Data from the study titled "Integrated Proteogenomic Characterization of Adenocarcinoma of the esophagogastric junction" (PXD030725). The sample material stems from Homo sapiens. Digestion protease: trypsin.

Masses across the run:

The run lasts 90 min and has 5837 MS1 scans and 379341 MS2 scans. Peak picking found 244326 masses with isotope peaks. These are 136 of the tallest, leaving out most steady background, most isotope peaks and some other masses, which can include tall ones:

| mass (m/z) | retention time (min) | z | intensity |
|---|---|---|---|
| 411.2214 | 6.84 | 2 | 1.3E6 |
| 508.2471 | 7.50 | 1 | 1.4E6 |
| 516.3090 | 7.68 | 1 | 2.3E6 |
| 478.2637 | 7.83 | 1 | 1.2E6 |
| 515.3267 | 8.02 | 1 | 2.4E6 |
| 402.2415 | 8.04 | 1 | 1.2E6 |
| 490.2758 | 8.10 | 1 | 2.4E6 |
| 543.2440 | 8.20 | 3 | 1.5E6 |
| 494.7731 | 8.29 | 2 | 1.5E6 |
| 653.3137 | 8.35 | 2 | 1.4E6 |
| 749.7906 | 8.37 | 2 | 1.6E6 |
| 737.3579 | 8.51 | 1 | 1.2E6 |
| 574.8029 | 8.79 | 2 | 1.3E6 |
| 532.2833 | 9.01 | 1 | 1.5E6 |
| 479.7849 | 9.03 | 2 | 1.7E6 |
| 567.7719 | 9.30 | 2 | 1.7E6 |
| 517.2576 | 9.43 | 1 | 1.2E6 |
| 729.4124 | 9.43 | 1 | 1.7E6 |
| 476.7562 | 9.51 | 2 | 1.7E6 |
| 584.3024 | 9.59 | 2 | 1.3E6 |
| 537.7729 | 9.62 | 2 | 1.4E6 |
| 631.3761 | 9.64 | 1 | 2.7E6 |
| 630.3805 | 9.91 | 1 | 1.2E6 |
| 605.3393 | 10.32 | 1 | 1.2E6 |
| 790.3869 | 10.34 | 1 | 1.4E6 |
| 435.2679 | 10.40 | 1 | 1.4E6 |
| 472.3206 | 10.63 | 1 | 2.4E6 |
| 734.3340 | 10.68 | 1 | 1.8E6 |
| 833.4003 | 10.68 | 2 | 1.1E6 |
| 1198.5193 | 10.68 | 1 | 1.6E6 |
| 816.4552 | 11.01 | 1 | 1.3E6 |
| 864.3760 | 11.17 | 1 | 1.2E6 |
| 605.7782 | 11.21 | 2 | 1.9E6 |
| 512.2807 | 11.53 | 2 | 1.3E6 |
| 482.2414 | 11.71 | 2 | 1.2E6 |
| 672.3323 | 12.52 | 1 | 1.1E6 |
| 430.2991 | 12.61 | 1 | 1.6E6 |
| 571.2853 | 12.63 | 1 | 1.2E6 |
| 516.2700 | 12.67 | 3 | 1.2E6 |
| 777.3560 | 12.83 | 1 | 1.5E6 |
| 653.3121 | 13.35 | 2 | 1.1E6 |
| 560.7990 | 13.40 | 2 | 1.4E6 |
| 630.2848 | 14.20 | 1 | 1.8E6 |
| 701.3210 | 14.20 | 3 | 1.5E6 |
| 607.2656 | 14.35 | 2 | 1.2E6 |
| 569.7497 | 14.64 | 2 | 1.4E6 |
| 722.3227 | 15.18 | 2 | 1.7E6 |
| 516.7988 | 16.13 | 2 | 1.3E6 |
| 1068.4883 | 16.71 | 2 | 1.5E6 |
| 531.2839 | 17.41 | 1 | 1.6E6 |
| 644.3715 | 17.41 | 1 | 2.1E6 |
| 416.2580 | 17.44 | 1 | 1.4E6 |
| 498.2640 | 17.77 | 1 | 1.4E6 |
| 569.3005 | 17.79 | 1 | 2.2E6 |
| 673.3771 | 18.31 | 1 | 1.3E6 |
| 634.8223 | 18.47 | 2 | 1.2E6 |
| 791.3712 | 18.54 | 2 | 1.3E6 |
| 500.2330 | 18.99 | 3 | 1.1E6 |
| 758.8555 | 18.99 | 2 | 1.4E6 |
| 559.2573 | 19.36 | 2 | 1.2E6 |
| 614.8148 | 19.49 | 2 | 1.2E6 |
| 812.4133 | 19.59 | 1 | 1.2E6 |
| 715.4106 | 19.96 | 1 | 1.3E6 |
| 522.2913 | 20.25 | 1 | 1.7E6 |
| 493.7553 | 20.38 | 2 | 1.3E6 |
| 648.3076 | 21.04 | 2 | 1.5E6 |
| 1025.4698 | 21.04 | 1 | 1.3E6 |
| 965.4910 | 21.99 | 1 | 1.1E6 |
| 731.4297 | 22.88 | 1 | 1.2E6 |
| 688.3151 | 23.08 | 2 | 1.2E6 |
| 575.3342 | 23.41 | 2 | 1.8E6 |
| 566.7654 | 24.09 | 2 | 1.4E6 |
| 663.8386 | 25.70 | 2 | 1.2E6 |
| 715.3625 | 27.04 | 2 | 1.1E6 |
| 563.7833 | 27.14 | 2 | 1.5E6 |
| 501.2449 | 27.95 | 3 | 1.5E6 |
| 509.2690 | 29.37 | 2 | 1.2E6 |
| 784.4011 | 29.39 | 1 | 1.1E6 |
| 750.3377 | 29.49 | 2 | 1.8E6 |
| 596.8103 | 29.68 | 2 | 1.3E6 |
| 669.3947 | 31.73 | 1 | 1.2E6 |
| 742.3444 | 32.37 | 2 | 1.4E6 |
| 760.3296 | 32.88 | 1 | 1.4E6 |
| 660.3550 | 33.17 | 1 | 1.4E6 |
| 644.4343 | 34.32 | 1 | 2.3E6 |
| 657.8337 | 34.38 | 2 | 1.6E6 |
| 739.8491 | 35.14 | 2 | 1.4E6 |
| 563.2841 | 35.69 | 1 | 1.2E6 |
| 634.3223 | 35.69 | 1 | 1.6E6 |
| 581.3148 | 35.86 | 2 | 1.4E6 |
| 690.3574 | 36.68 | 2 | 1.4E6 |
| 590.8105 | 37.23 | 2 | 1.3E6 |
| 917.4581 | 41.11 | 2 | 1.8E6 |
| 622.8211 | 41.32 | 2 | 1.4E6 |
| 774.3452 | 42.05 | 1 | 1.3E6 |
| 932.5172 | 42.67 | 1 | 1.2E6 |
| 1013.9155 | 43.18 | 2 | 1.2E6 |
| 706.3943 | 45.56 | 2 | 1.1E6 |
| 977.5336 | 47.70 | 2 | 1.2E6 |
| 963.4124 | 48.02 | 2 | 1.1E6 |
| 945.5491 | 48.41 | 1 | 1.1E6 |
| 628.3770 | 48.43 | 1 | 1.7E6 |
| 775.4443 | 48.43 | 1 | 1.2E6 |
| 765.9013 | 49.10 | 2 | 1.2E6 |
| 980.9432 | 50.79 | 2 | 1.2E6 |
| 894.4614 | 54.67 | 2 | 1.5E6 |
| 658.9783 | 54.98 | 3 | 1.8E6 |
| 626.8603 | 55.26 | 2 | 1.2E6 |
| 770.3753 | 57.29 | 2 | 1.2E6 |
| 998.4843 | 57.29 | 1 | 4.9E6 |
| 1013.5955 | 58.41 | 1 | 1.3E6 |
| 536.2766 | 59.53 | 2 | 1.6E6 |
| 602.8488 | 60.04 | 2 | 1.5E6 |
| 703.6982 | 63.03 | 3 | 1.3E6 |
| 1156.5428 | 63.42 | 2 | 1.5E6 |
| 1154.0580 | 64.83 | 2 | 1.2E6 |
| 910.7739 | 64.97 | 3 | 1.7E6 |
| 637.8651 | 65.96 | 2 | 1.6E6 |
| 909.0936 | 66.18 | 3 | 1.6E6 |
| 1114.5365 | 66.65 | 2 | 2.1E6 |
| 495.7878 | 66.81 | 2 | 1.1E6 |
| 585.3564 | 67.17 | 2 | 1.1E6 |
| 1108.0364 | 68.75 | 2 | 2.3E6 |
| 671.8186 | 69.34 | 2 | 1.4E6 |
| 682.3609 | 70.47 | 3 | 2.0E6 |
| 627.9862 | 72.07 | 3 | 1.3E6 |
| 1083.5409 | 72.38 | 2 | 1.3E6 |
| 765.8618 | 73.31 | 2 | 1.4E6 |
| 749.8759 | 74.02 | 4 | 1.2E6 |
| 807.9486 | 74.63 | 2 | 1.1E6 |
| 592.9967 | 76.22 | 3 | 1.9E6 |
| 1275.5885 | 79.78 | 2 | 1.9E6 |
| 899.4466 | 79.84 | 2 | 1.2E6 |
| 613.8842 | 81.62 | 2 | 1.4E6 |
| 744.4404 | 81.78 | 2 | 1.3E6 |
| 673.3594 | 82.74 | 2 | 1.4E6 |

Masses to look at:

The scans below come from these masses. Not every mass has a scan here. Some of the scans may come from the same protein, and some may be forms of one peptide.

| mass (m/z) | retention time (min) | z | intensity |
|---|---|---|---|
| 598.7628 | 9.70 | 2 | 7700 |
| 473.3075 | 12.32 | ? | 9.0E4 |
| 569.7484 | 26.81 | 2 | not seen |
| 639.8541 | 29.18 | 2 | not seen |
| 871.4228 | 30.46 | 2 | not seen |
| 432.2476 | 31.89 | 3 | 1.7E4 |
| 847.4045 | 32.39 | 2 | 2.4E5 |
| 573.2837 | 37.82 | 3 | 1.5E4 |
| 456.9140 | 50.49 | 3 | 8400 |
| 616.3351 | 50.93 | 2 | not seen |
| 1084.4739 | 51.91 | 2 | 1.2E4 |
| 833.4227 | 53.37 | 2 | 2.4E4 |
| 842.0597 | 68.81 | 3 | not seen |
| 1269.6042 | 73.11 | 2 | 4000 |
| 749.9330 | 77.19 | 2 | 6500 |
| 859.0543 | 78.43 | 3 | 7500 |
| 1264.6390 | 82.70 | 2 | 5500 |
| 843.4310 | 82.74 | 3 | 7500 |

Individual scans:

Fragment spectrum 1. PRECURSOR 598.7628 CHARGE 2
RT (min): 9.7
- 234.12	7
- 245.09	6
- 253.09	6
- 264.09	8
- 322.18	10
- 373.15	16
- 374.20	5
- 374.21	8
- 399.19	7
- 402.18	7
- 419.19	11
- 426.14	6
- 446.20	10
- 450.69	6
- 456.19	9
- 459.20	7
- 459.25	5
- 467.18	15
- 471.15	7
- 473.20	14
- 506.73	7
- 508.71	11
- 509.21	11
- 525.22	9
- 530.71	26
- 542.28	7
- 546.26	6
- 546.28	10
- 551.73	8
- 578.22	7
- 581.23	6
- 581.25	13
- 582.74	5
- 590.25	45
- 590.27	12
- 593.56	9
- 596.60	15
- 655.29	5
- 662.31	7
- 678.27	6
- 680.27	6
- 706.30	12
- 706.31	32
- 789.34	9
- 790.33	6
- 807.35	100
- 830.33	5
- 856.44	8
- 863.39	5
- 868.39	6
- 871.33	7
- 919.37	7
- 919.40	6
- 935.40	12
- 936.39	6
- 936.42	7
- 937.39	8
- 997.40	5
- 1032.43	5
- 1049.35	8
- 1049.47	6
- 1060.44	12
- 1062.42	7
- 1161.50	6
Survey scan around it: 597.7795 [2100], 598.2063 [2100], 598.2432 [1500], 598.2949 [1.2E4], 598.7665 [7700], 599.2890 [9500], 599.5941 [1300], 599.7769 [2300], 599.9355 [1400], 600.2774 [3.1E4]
Interpreted peaks: 322.18 is y2, 459.25 is y3, 546.28 is y4, 706.31 is y5, 807.35 is y6, 935.40 is y7, 1049.47 is y8, 525.22 is y8^2, 789.34 is y6-H2O, 790.33 is y6-NH3, 459.20 is y7-H2O^2, 1032.43 is y8-NH3, 245.09 is b2-NH3, 373.15 is b3-NH3, 234.12 is a2, 590.25 is parent-NH3^2
Peptide: FNQTC(+57.02)SHFR, high, 99%
Source protein: Protein mono-ADP-ribosyltransferase PARP14 (PARP14, Q460N5)

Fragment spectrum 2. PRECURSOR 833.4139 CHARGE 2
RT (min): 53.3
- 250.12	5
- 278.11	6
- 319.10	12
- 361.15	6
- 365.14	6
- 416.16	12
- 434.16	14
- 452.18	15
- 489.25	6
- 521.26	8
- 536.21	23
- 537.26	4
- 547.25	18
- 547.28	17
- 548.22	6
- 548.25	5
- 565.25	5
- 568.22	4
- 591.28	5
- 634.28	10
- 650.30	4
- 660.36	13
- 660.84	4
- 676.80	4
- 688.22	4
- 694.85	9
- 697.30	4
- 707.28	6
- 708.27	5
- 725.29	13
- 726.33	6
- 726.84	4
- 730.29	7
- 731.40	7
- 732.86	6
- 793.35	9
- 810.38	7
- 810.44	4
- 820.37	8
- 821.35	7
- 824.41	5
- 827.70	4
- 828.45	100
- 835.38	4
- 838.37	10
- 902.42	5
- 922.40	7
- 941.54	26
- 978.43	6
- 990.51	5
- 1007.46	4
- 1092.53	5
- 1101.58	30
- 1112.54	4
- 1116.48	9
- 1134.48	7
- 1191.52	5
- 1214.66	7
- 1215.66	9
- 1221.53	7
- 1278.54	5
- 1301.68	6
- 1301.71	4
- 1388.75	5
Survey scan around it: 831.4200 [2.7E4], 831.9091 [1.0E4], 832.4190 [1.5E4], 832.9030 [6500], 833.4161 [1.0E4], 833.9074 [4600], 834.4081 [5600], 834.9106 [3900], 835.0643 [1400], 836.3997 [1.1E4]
Interpreted peaks: 547.28 is y6, 660.36 is y7, 731.40 is y8, 828.45 is y9, 941.54 is y10, 1101.58 is y11, 1214.66 is y12, 1301.68 is y13, 694.85 is y14^2, 278.11 is b2, 365.14 is b3, 452.18 is b4, 565.25 is b5, 725.29 is b6, 838.37 is b7, 810.44 is y9-H2O, 434.16 is b4-H2O, 547.25 is b5-H2O, 548.25 is b5-NH3, 707.28 is b6-H2O, 708.27 is b6-NH3, 820.37 is b7-H2O, 821.35 is b7-NH3, 250.12 is a2, 537.26 is a5, 810.38 is a7, 824.41 is parent-H2O^2, 361.15 is SIC(+57.02) internal, 1215.66 is y12 M+1
Peptide: NYSSIC(+57.02)LPAIGTGNAK, high, 99%
Source protein: Protein mono-ADP-ribosyltransferase PARP14 (PARP14, Q460N5)

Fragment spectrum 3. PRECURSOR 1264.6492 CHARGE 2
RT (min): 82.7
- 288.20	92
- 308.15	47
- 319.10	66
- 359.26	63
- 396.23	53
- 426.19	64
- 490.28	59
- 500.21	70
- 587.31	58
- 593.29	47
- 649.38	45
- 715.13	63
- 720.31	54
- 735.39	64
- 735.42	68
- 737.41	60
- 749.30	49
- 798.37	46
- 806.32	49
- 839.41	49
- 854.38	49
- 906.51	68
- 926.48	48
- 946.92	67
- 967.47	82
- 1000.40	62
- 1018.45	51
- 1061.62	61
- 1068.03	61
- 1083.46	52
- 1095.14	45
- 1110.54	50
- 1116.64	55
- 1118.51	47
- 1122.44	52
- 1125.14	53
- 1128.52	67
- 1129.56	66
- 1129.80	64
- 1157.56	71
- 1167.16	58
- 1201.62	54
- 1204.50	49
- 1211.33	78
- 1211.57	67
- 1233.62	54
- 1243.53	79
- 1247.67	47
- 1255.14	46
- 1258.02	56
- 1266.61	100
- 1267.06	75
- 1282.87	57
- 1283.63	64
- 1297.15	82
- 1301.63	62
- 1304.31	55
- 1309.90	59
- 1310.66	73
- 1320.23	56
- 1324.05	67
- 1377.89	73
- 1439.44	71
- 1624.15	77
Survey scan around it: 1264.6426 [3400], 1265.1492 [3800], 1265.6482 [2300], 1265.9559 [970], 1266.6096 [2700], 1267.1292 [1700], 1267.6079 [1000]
Interpreted peaks: 735.42 is y7, 1061.62 is y11, 854.38 is b8, 967.47 is b9
Peptide: AGPELQEELDTVGQGVAVSMGTVLK, low, 60%; HPDRFSPHRPDNLVPPAPQPPR isolated at M+1, very low, 5%
Source protein: Protein mono-ADP-ribosyltransferase PARP14 (PARP14, Q460N5), if the peptide is right

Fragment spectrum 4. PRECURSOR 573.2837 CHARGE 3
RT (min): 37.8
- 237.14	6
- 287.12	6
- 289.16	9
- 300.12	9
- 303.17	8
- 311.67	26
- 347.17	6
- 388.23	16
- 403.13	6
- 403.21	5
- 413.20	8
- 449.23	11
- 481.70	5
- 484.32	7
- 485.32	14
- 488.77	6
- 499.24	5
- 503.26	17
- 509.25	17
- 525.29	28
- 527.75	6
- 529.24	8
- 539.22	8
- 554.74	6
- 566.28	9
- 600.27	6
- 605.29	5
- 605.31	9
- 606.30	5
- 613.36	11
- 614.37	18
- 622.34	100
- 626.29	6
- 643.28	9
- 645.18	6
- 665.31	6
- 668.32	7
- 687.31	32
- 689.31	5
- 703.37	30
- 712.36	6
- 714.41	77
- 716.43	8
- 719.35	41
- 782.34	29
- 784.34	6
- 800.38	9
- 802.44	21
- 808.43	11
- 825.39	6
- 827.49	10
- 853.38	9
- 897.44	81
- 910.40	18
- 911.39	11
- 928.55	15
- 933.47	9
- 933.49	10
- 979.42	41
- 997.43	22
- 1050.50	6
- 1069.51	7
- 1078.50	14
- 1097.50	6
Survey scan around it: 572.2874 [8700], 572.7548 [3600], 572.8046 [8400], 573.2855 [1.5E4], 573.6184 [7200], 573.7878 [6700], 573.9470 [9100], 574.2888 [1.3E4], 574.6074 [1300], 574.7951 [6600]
Interpreted peaks: 289.16 is y2, 388.23 is y3, 525.29 is y4, 622.34 is y5, 311.67 is y5^2, 808.43 is y7, 605.29 is y12^2, 509.25 is b4, 566.28 is b5, 782.34 is b7, 853.38 is b8, 910.40 is b9, 997.43 is b10, 605.31 is y5-NH3, 303.17 is y5-NH3^2, 665.31 is y13-NH3^2, 979.42 is b10-H2O, 1078.50 is b11-H2O, 825.39 is a8
Peptide: (-17.03)-QLFHGTDAGSVPHVNR, high, 99%
Source protein: Protein mono-ADP-ribosyltransferase PARP14 (PARP14, Q460N5)
Further peaks fit a co-eluting peptide: DTTLTEPVIR [z=2] - 484.32 is y4, 613.36 is y5, 714.41 is y6, 827.49 is y7

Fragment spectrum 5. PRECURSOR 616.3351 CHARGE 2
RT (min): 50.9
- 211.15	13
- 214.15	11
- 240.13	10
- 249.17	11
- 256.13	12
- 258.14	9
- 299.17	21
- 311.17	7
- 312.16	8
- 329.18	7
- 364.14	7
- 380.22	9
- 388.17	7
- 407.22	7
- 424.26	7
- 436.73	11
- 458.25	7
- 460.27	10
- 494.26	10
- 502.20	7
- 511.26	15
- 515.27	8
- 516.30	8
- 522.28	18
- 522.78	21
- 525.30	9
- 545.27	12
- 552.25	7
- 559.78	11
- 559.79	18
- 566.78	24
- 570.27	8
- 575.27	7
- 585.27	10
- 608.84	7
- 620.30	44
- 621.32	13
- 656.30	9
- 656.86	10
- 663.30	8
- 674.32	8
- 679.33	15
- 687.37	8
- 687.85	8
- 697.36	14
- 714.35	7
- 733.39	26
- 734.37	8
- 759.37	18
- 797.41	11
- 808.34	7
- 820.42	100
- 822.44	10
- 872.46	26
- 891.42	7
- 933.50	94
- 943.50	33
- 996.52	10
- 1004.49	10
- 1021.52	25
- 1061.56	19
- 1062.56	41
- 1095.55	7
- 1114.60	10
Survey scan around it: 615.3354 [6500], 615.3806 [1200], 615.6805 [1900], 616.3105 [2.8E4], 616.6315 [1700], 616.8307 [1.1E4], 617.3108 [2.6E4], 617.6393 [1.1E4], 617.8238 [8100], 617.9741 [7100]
Interpreted peaks: 460.27 is y4, 620.30 is y5, 733.39 is y6, 820.42 is y7, 933.50 is y8, 1061.56 is y9, 299.17 is b3, 258.14 is y2-H2O, 329.18 is y3-H2O, 458.25 is y8-H2O^2, 522.28 is y9-H2O^2, 522.78 is y9-NH3^2
Peptide: AVQLSLC(+57.02)LAEK, high, 99%
Source protein: Protein mono-ADP-ribosyltransferase PARP14 (PARP14, Q460N5)

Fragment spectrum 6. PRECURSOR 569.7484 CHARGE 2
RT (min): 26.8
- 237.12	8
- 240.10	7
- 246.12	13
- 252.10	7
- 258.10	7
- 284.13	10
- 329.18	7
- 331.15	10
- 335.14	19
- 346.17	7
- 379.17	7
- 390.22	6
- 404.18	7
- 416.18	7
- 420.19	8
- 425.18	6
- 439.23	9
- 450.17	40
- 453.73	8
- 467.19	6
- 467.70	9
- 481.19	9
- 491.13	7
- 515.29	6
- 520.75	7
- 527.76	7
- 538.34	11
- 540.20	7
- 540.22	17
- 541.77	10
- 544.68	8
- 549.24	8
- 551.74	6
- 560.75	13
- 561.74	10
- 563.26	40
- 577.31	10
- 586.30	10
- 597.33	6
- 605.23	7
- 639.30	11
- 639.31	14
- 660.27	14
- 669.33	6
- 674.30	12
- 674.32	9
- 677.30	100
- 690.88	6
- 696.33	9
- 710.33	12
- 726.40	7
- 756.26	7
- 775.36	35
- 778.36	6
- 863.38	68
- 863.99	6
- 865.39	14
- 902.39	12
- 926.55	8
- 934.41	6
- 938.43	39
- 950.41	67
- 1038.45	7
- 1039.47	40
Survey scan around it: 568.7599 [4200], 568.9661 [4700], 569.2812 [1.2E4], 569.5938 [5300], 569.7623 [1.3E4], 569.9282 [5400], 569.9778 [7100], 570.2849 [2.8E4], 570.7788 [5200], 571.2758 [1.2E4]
Interpreted peaks: 335.14 is y2, 450.17 is y3, 563.26 is y4, 677.30 is y5, 863.38 is y6, 950.41 is y7, 660.27 is y5-NH3, 467.19 is y7-NH3^2, 258.10 is b3-H2O, 560.75 is parent-H2O^2
Peptide: TSSWNLDC(+57.02)R, high, 99%
Source protein: Protein mono-ADP-ribosyltransferase PARP14 (PARP14, Q460N5)

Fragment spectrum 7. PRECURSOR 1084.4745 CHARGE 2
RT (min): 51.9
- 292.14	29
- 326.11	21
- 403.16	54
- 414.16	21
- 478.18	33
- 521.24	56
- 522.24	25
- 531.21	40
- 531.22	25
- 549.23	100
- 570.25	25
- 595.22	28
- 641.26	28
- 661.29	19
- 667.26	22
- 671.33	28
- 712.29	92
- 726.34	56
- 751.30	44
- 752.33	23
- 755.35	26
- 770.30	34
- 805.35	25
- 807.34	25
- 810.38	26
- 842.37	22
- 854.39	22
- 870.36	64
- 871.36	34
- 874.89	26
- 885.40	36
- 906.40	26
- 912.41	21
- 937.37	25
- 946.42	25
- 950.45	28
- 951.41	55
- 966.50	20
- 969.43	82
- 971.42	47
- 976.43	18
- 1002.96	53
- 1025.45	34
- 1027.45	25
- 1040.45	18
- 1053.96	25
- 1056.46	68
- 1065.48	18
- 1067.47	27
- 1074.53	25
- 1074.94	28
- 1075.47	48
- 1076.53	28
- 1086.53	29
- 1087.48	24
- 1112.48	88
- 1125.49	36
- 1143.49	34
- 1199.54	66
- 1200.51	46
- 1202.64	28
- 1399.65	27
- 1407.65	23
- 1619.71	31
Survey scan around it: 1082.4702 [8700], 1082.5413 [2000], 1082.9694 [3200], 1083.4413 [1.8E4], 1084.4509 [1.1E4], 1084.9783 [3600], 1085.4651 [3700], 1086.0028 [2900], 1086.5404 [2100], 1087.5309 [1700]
Interpreted peaks: 570.25 is y4, 726.34 is y6, 1025.45 is y9, 1112.48 is y10, 1199.54 is y11, 1399.65 is y13, 1619.71 is y15, 810.38 is y15^2, 912.41 is y17^2, 976.43 is y18^2, 549.23 is b5, 712.29 is b6, 870.36 is b8, 969.43 is b9, 1056.46 is b10, 1143.49 is b11, 874.89 is y16-H2O^2, 531.22 is b5-H2O, 751.30 is b7-H2O, 951.41 is b9-H2O, 1125.49 is b11-H2O, 1075.47 is parent-H2O^2
Peptide: DTQGFYGTVSSPDSGVYEMK, high, 99%
Source protein: Protein mono-ADP-ribosyltransferase PARP14 (PARP14, Q460N5)

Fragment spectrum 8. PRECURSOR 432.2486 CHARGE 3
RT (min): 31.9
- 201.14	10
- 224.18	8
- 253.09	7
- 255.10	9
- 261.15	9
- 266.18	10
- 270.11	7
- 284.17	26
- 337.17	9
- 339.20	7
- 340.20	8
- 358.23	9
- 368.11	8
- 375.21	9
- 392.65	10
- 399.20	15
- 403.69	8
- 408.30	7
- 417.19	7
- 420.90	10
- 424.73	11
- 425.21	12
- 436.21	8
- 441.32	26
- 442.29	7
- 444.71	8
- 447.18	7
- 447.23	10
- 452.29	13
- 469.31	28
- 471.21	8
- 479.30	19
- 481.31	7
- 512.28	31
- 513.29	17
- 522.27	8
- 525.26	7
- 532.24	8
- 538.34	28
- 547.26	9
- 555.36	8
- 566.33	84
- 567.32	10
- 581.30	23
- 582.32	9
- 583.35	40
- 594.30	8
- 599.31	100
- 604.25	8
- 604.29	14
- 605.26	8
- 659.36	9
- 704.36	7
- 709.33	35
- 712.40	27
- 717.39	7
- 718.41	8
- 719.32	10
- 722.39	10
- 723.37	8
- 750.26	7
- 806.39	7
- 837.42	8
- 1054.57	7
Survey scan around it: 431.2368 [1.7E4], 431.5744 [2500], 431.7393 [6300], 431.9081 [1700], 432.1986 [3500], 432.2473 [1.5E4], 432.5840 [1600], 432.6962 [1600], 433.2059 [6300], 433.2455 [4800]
Interpreted peaks: 284.17 is y2, 399.20 is y3, 512.28 is y4, 599.31 is y5, 712.40 is y6, 469.31 is b4, 583.35 is b5, 581.30 is y5-H2O, 339.20 is b3-NH3, 452.29 is b4-NH3, 566.33 is b5-NH3, 340.20 is b6-NH3^2, 441.32 is a4, 555.36 is a5
Peptide: KLNINISLDHK, high, 99%
Source protein: Protein mono-ADP-ribosyltransferase PARP14 (PARP14, Q460N5)

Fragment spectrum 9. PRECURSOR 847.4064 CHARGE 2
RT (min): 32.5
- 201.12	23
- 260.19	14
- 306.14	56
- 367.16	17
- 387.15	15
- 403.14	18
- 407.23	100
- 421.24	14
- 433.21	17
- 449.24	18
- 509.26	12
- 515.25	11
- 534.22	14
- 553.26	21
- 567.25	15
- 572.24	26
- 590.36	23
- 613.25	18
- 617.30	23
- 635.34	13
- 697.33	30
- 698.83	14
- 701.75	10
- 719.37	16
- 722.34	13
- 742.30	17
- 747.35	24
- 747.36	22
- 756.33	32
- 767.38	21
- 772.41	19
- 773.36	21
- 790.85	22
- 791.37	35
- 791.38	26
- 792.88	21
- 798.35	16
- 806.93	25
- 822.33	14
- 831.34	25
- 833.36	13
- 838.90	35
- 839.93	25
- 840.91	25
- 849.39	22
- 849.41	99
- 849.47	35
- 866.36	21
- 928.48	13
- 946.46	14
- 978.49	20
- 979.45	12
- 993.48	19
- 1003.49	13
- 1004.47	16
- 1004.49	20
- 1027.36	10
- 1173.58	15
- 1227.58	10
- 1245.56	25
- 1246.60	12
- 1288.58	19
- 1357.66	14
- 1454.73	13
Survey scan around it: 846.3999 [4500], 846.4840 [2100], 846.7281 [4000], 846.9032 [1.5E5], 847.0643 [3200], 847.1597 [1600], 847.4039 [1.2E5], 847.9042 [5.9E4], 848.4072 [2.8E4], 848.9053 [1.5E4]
Interpreted peaks: 407.23 is y3, 635.34 is y5, 772.41 is y6, 946.46 is y8, 1003.49 is y9, 1245.56 is y12, 747.35 is y14^2, 449.24 is b4, 1227.58 is y12-H2O, 838.90 is parent-NH3^2
Peptide: LSTFGNAGSSHLDYPK, fairly high, 90%
Source protein: Cell cycle checkpoint protein RAD1 (RAD1, O60671)

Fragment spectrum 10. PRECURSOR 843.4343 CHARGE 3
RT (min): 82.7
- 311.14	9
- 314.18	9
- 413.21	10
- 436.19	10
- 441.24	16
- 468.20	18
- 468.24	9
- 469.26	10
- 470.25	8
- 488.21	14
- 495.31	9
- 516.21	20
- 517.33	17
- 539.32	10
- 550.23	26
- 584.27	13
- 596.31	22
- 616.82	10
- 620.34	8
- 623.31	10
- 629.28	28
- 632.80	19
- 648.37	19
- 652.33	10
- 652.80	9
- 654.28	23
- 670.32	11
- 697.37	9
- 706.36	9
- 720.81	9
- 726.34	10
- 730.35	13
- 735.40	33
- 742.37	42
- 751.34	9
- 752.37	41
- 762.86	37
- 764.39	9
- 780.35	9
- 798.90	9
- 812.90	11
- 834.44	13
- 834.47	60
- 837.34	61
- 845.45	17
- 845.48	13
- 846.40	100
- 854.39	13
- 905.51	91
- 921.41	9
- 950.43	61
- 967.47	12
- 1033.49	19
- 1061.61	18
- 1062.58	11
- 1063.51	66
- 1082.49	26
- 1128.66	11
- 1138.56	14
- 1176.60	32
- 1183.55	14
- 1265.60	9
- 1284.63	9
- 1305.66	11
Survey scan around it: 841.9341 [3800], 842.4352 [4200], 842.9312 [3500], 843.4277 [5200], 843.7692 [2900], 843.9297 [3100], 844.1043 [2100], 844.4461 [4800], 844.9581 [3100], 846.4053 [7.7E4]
Interpreted peaks: 517.33 is y5, 648.37 is y6, 735.40 is y7, 834.47 is y8, 905.51 is y9, 1061.61 is y11, 468.24 is b5, 596.31 is b6, 854.39 is b8, 967.47 is b9, 1082.49 is b10, 1183.55 is b11, 1265.60 is b12-NH3
Peptide: AGPELQEELDTVGQGVAVSMGTVLK, high, 99%
Source protein: Protein mono-ADP-ribosyltransferase PARP14 (PARP14, Q460N5)

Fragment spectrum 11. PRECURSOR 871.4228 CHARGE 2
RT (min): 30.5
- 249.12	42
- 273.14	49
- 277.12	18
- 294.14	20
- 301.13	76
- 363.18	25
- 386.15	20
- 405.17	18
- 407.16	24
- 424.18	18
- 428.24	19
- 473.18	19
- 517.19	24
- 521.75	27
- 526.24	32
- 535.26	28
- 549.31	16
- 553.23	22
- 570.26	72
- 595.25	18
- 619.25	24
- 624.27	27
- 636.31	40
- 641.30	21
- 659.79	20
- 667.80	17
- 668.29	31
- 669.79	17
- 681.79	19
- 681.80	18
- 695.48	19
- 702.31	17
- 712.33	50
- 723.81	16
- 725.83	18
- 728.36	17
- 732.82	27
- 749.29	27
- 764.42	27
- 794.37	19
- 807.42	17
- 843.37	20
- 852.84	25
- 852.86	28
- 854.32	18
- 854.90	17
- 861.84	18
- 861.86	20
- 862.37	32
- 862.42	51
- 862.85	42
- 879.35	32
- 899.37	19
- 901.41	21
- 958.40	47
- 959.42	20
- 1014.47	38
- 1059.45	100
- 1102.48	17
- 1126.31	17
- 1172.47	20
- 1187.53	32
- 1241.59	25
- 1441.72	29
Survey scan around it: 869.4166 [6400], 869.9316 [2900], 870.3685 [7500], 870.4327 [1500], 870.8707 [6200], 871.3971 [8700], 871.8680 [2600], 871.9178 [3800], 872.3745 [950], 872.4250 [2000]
Interpreted peaks: 363.18 is y3, 535.26 is y5, 636.31 is y6, 1014.47 is y9, 1241.59 is y11, 1441.72 is y13, 301.13 is b2, 728.36 is b6, 794.37 is y14-NH3^2, 681.80 is b12-NH3^2, 273.14 is a2, 862.42 is parent-H2O^2
Peptide: HYTVNLNTYTATDTK, fairly high, 90%
Source protein: Protein mono-ADP-ribosyltransferase PARP14 (PARP14, Q460N5)

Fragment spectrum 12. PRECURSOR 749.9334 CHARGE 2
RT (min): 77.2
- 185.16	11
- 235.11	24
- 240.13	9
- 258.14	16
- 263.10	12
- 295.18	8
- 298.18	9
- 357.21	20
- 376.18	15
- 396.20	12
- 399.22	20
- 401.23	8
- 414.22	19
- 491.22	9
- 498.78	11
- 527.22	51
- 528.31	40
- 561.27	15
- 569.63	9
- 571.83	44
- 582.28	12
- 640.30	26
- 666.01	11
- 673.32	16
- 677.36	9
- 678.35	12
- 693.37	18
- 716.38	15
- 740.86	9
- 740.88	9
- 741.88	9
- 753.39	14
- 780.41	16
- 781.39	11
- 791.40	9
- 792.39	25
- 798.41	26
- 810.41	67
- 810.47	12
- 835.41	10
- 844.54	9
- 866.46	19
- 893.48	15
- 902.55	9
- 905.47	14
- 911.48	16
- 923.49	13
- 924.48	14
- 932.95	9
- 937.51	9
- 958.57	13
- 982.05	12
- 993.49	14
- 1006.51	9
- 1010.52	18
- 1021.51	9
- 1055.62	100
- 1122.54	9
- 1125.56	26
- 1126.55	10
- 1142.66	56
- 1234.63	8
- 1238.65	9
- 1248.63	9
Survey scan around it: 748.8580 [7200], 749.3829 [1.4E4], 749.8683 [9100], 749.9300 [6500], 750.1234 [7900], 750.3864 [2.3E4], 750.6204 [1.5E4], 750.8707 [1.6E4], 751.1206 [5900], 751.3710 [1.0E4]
Interpreted peaks: 844.54 is y7, 958.57 is y9, 1055.62 is y10, 528.31 is y10^2, 1142.66 is y11, 571.83 is y11^2, 258.14 is b3, 357.21 is b4, 240.13 is b3-H2O
Peptide: GSLVSPGGLQMLLVK, fairly high, 90%
Source protein: Protein mono-ADP-ribosyltransferase PARP14 (PARP14, Q460N5)

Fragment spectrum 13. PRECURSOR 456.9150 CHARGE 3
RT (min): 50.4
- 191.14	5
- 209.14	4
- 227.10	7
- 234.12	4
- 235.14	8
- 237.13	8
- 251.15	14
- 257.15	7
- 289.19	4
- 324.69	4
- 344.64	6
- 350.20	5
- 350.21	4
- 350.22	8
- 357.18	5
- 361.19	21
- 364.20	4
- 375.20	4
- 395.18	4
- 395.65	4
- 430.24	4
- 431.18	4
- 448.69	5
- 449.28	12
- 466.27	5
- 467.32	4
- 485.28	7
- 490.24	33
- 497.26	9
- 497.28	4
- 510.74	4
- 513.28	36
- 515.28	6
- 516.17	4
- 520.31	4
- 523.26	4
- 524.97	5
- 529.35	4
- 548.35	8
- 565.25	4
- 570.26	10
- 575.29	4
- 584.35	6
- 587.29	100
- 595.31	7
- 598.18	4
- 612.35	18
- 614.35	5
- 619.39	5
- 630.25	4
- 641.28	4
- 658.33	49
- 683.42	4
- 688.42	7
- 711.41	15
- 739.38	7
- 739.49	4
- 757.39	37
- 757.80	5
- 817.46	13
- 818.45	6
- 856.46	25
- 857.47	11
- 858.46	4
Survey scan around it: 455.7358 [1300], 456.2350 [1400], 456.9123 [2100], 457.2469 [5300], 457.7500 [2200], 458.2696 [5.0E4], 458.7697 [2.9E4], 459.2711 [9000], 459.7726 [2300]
Interpreted peaks: 361.19 is y2, 490.24 is y3, 587.29 is y4, 658.33 is y5, 757.39 is y6, 856.46 is y7, 497.26 is y8^2, 513.28 is b4, 257.15 is b4^2, 612.35 is b5, 711.41 is b6, 570.26 is y4-NH3, 739.38 is y6-H2O, 235.14 is a2, 584.35 is a5, 683.42 is a6, 251.15 is LH internal, 350.22 is VLH internal, 449.28 is VLHV internal
Peptide: YVLHVVAPEWR, high, 99%
Source protein: Protein mono-ADP-ribosyltransferase PARP14 (PARP14, Q460N5)

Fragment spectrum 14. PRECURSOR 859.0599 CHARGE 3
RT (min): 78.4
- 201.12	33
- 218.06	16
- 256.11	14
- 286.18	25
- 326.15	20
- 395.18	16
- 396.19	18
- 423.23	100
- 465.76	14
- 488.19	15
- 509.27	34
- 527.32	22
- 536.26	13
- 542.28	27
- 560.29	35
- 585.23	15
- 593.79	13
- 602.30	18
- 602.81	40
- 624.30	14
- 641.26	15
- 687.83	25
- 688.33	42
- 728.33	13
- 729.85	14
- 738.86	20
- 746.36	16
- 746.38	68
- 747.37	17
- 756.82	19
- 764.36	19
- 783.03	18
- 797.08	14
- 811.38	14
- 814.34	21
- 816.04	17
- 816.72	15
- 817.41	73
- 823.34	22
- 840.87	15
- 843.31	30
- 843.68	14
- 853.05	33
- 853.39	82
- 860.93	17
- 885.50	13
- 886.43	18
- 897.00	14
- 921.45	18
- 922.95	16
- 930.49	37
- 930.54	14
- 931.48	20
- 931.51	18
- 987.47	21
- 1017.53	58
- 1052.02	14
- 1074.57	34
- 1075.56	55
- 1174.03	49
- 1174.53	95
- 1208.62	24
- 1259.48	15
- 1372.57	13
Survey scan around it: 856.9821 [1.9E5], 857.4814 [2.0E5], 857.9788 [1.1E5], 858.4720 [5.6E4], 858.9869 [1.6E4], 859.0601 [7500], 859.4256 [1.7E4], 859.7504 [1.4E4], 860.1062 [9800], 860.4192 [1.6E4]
Interpreted peaks: 423.23 is y4, 560.29 is y5, 746.38 is y6, 817.41 is y7, 930.49 is y8, 465.76 is y8^2, 1017.53 is y9, 509.27 is y9^2, 602.30 is y10^2, 921.45 is y16^2, 1174.03 is y21^2, 1259.48 is b12, 1372.57 is b13, 823.34 is b15^2, 585.23 is b6-H2O, 814.34 is b15-H2O^2, 201.12 is a2, 853.05 is parent-H2O^3, 853.39 is parent-NH3^3, 395.18 is AWH internal, 1174.53 is y21^2 M+1
Peptide: EVGGMEMAHEGMIWSLAWHPLGH, fairly high, 90%
Source protein: pre-mRNA 3' end processing protein WDR33 (WDR33, Q9C0J8)

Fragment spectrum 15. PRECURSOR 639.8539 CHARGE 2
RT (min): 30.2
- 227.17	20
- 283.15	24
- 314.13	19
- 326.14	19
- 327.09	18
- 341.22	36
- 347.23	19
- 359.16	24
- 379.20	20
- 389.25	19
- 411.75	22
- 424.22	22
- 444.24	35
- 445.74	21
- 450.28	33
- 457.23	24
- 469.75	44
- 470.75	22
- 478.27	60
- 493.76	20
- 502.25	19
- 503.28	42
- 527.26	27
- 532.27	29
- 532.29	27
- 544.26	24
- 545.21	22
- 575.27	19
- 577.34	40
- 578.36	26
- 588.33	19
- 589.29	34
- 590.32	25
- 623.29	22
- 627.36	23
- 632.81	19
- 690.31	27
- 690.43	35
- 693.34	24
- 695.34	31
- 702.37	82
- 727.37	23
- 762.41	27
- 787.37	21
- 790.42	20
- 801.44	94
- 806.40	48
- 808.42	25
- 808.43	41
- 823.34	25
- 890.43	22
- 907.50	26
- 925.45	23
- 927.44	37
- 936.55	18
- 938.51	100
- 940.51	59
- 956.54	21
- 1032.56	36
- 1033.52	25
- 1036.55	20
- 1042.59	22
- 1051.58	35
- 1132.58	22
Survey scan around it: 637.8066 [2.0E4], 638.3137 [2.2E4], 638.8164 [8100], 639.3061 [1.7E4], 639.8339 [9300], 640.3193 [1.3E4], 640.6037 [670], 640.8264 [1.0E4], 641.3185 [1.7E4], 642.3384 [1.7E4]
Interpreted peaks: 532.27 is y5, 589.29 is y6, 702.37 is y7, 801.44 is y8, 938.51 is y9, 469.75 is y9^2, 1051.58 is y10, 341.22 is b3, 478.27 is b4, 577.34 is b5, 690.43 is b6, 1033.52 is b10, 457.23 is y4-H2O, 450.28 is a4
Peptide: NIIHVIGGNDVK, high, 99%
Source protein: Protein mono-ADP-ribosyltransferase PARP14 (PARP14, Q460N5)

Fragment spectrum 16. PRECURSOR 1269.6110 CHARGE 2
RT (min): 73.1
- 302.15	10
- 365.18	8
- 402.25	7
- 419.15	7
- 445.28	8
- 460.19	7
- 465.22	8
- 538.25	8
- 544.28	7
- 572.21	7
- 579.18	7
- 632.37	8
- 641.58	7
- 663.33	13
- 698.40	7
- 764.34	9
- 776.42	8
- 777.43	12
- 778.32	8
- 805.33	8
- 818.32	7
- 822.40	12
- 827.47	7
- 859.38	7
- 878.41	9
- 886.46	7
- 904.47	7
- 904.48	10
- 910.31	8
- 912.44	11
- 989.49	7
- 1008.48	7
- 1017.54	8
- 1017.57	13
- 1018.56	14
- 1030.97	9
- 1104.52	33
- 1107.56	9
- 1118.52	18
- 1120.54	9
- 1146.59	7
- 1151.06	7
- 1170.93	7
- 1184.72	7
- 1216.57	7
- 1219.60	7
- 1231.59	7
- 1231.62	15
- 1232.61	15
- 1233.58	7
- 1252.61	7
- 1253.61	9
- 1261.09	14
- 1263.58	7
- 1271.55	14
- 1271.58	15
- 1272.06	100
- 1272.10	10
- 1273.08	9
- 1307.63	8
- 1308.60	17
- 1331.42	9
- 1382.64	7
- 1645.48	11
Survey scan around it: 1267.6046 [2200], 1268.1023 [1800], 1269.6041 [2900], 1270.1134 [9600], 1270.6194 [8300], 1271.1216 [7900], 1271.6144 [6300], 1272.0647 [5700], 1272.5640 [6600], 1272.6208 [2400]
Interpreted peaks: 1008.48 is y9, 1307.63 is y12, 1118.52 is b9, 1231.62 is b10, 859.38 is b7-NH3, 1261.09 is parent-NH3^2
Peptide: QQNFC(+57.02)VVELLPSDPEYNTVASK, low, 60%
Source protein: Protein mono-ADP-ribosyltransferase PARP14 (PARP14, Q460N5), if the peptide is right

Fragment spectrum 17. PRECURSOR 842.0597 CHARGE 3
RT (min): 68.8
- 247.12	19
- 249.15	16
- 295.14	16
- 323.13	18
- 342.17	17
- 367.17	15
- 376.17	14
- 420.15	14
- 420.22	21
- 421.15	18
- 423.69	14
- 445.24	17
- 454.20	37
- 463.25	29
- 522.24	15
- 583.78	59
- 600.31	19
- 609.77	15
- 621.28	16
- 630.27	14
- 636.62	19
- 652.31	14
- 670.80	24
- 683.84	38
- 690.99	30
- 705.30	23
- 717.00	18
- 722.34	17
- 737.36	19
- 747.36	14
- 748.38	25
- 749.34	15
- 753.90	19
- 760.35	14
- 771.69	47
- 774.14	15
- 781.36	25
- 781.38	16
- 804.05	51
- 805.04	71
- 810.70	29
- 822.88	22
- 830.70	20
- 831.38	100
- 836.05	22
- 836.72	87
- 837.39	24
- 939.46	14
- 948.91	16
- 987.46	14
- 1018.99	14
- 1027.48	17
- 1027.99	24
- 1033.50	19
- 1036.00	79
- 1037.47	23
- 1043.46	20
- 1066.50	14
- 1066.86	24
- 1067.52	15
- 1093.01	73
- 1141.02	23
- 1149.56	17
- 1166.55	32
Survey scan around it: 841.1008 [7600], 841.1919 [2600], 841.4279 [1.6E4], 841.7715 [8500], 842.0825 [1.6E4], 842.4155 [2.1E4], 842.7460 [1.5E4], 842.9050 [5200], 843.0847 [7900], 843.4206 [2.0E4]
Interpreted peaks: 463.25 is y4, 600.31 is y5, 737.36 is y6, 1166.55 is y10, 583.78 is y10^2, 683.84 is y12^2, 822.88 is y14^2, 987.46 is y17^2, 1036.00 is y18^2, 1093.01 is y19^2, 771.69 is y20^3, 454.20 is b4, 652.31 is b6, 1043.46 is b9, 445.24 is y4-H2O, 1027.48 is y18-NH3^2, 323.13 is b3-NH3, 836.05 is parent-H2O^3, 705.30 is PTDLYD internal
Peptide: NPQNPTDLYDTVTDNVHHPSLF, high, 99%
Source protein: Protein mono-ADP-ribosyltransferase PARP14 (PARP14, Q460N5)

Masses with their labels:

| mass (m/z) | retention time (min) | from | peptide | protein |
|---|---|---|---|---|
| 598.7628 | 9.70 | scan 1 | FNQTC(+57.02)SHFR | PARP14 |
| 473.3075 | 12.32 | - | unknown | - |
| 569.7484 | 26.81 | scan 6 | TSSWNLDC(+57.02)R | PARP14 |
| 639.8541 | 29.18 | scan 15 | NIIHVIGGNDVK | PARP14 |
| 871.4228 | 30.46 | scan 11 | HYTVNLNTYTATDTK | PARP14 |
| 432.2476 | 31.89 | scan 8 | KLNINISLDHK | PARP14 |
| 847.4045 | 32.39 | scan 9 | LSTFGNAGSSHLDYPK | RAD1 |
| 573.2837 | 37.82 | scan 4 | (-17.03)-QLFHGTDAGSVPHVNR | PARP14 |
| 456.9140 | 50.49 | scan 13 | YVLHVVAPEWR | PARP14 |
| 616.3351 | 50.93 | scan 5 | AVQLSLC(+57.02)LAEK | PARP14 |
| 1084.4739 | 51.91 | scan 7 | DTQGFYGTVSSPDSGVYEMK | PARP14 |
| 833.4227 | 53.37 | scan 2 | NYSSIC(+57.02)LPAIGTGNAK | PARP14 |
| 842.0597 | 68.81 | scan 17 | NPQNPTDLYDTVTDNVHHPSLF | PARP14 |
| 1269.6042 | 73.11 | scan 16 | QQNFC(+57.02)VVELLPSDPEYNTVASK (uncertain) | PARP14, if the peptide is right |
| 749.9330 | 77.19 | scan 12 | GSLVSPGGLQMLLVK | PARP14 |
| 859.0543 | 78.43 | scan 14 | EVGGMEMAHEGMIWSLAWHPLGH | WDR33 |
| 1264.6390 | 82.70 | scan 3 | AGPELQEELDTVGQGVAVSMGTVLK (uncertain) | PARP14, if the peptide is right |
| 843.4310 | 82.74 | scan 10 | AGPELQEELDTVGQGVAVSMGTVLK | PARP14 |

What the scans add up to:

- Scans 1, 2, 4, 5, 6, 7, 8, 10, 11, 12, 13, 15 and 17: 13 peptides of Protein mono-ADP-ribosyltransferase PARP14 (PARP14, Q460N5). These scans cover residues 900-910, 1006-1020, 1054-1098, 1204-1223, 1297-1308, 1322-1337, 1481-1491, 1575-1589, 1636-1644, 1679-1694 and 1762-1783 of its 1801 residues. Scans 3 and 16 may belong here too.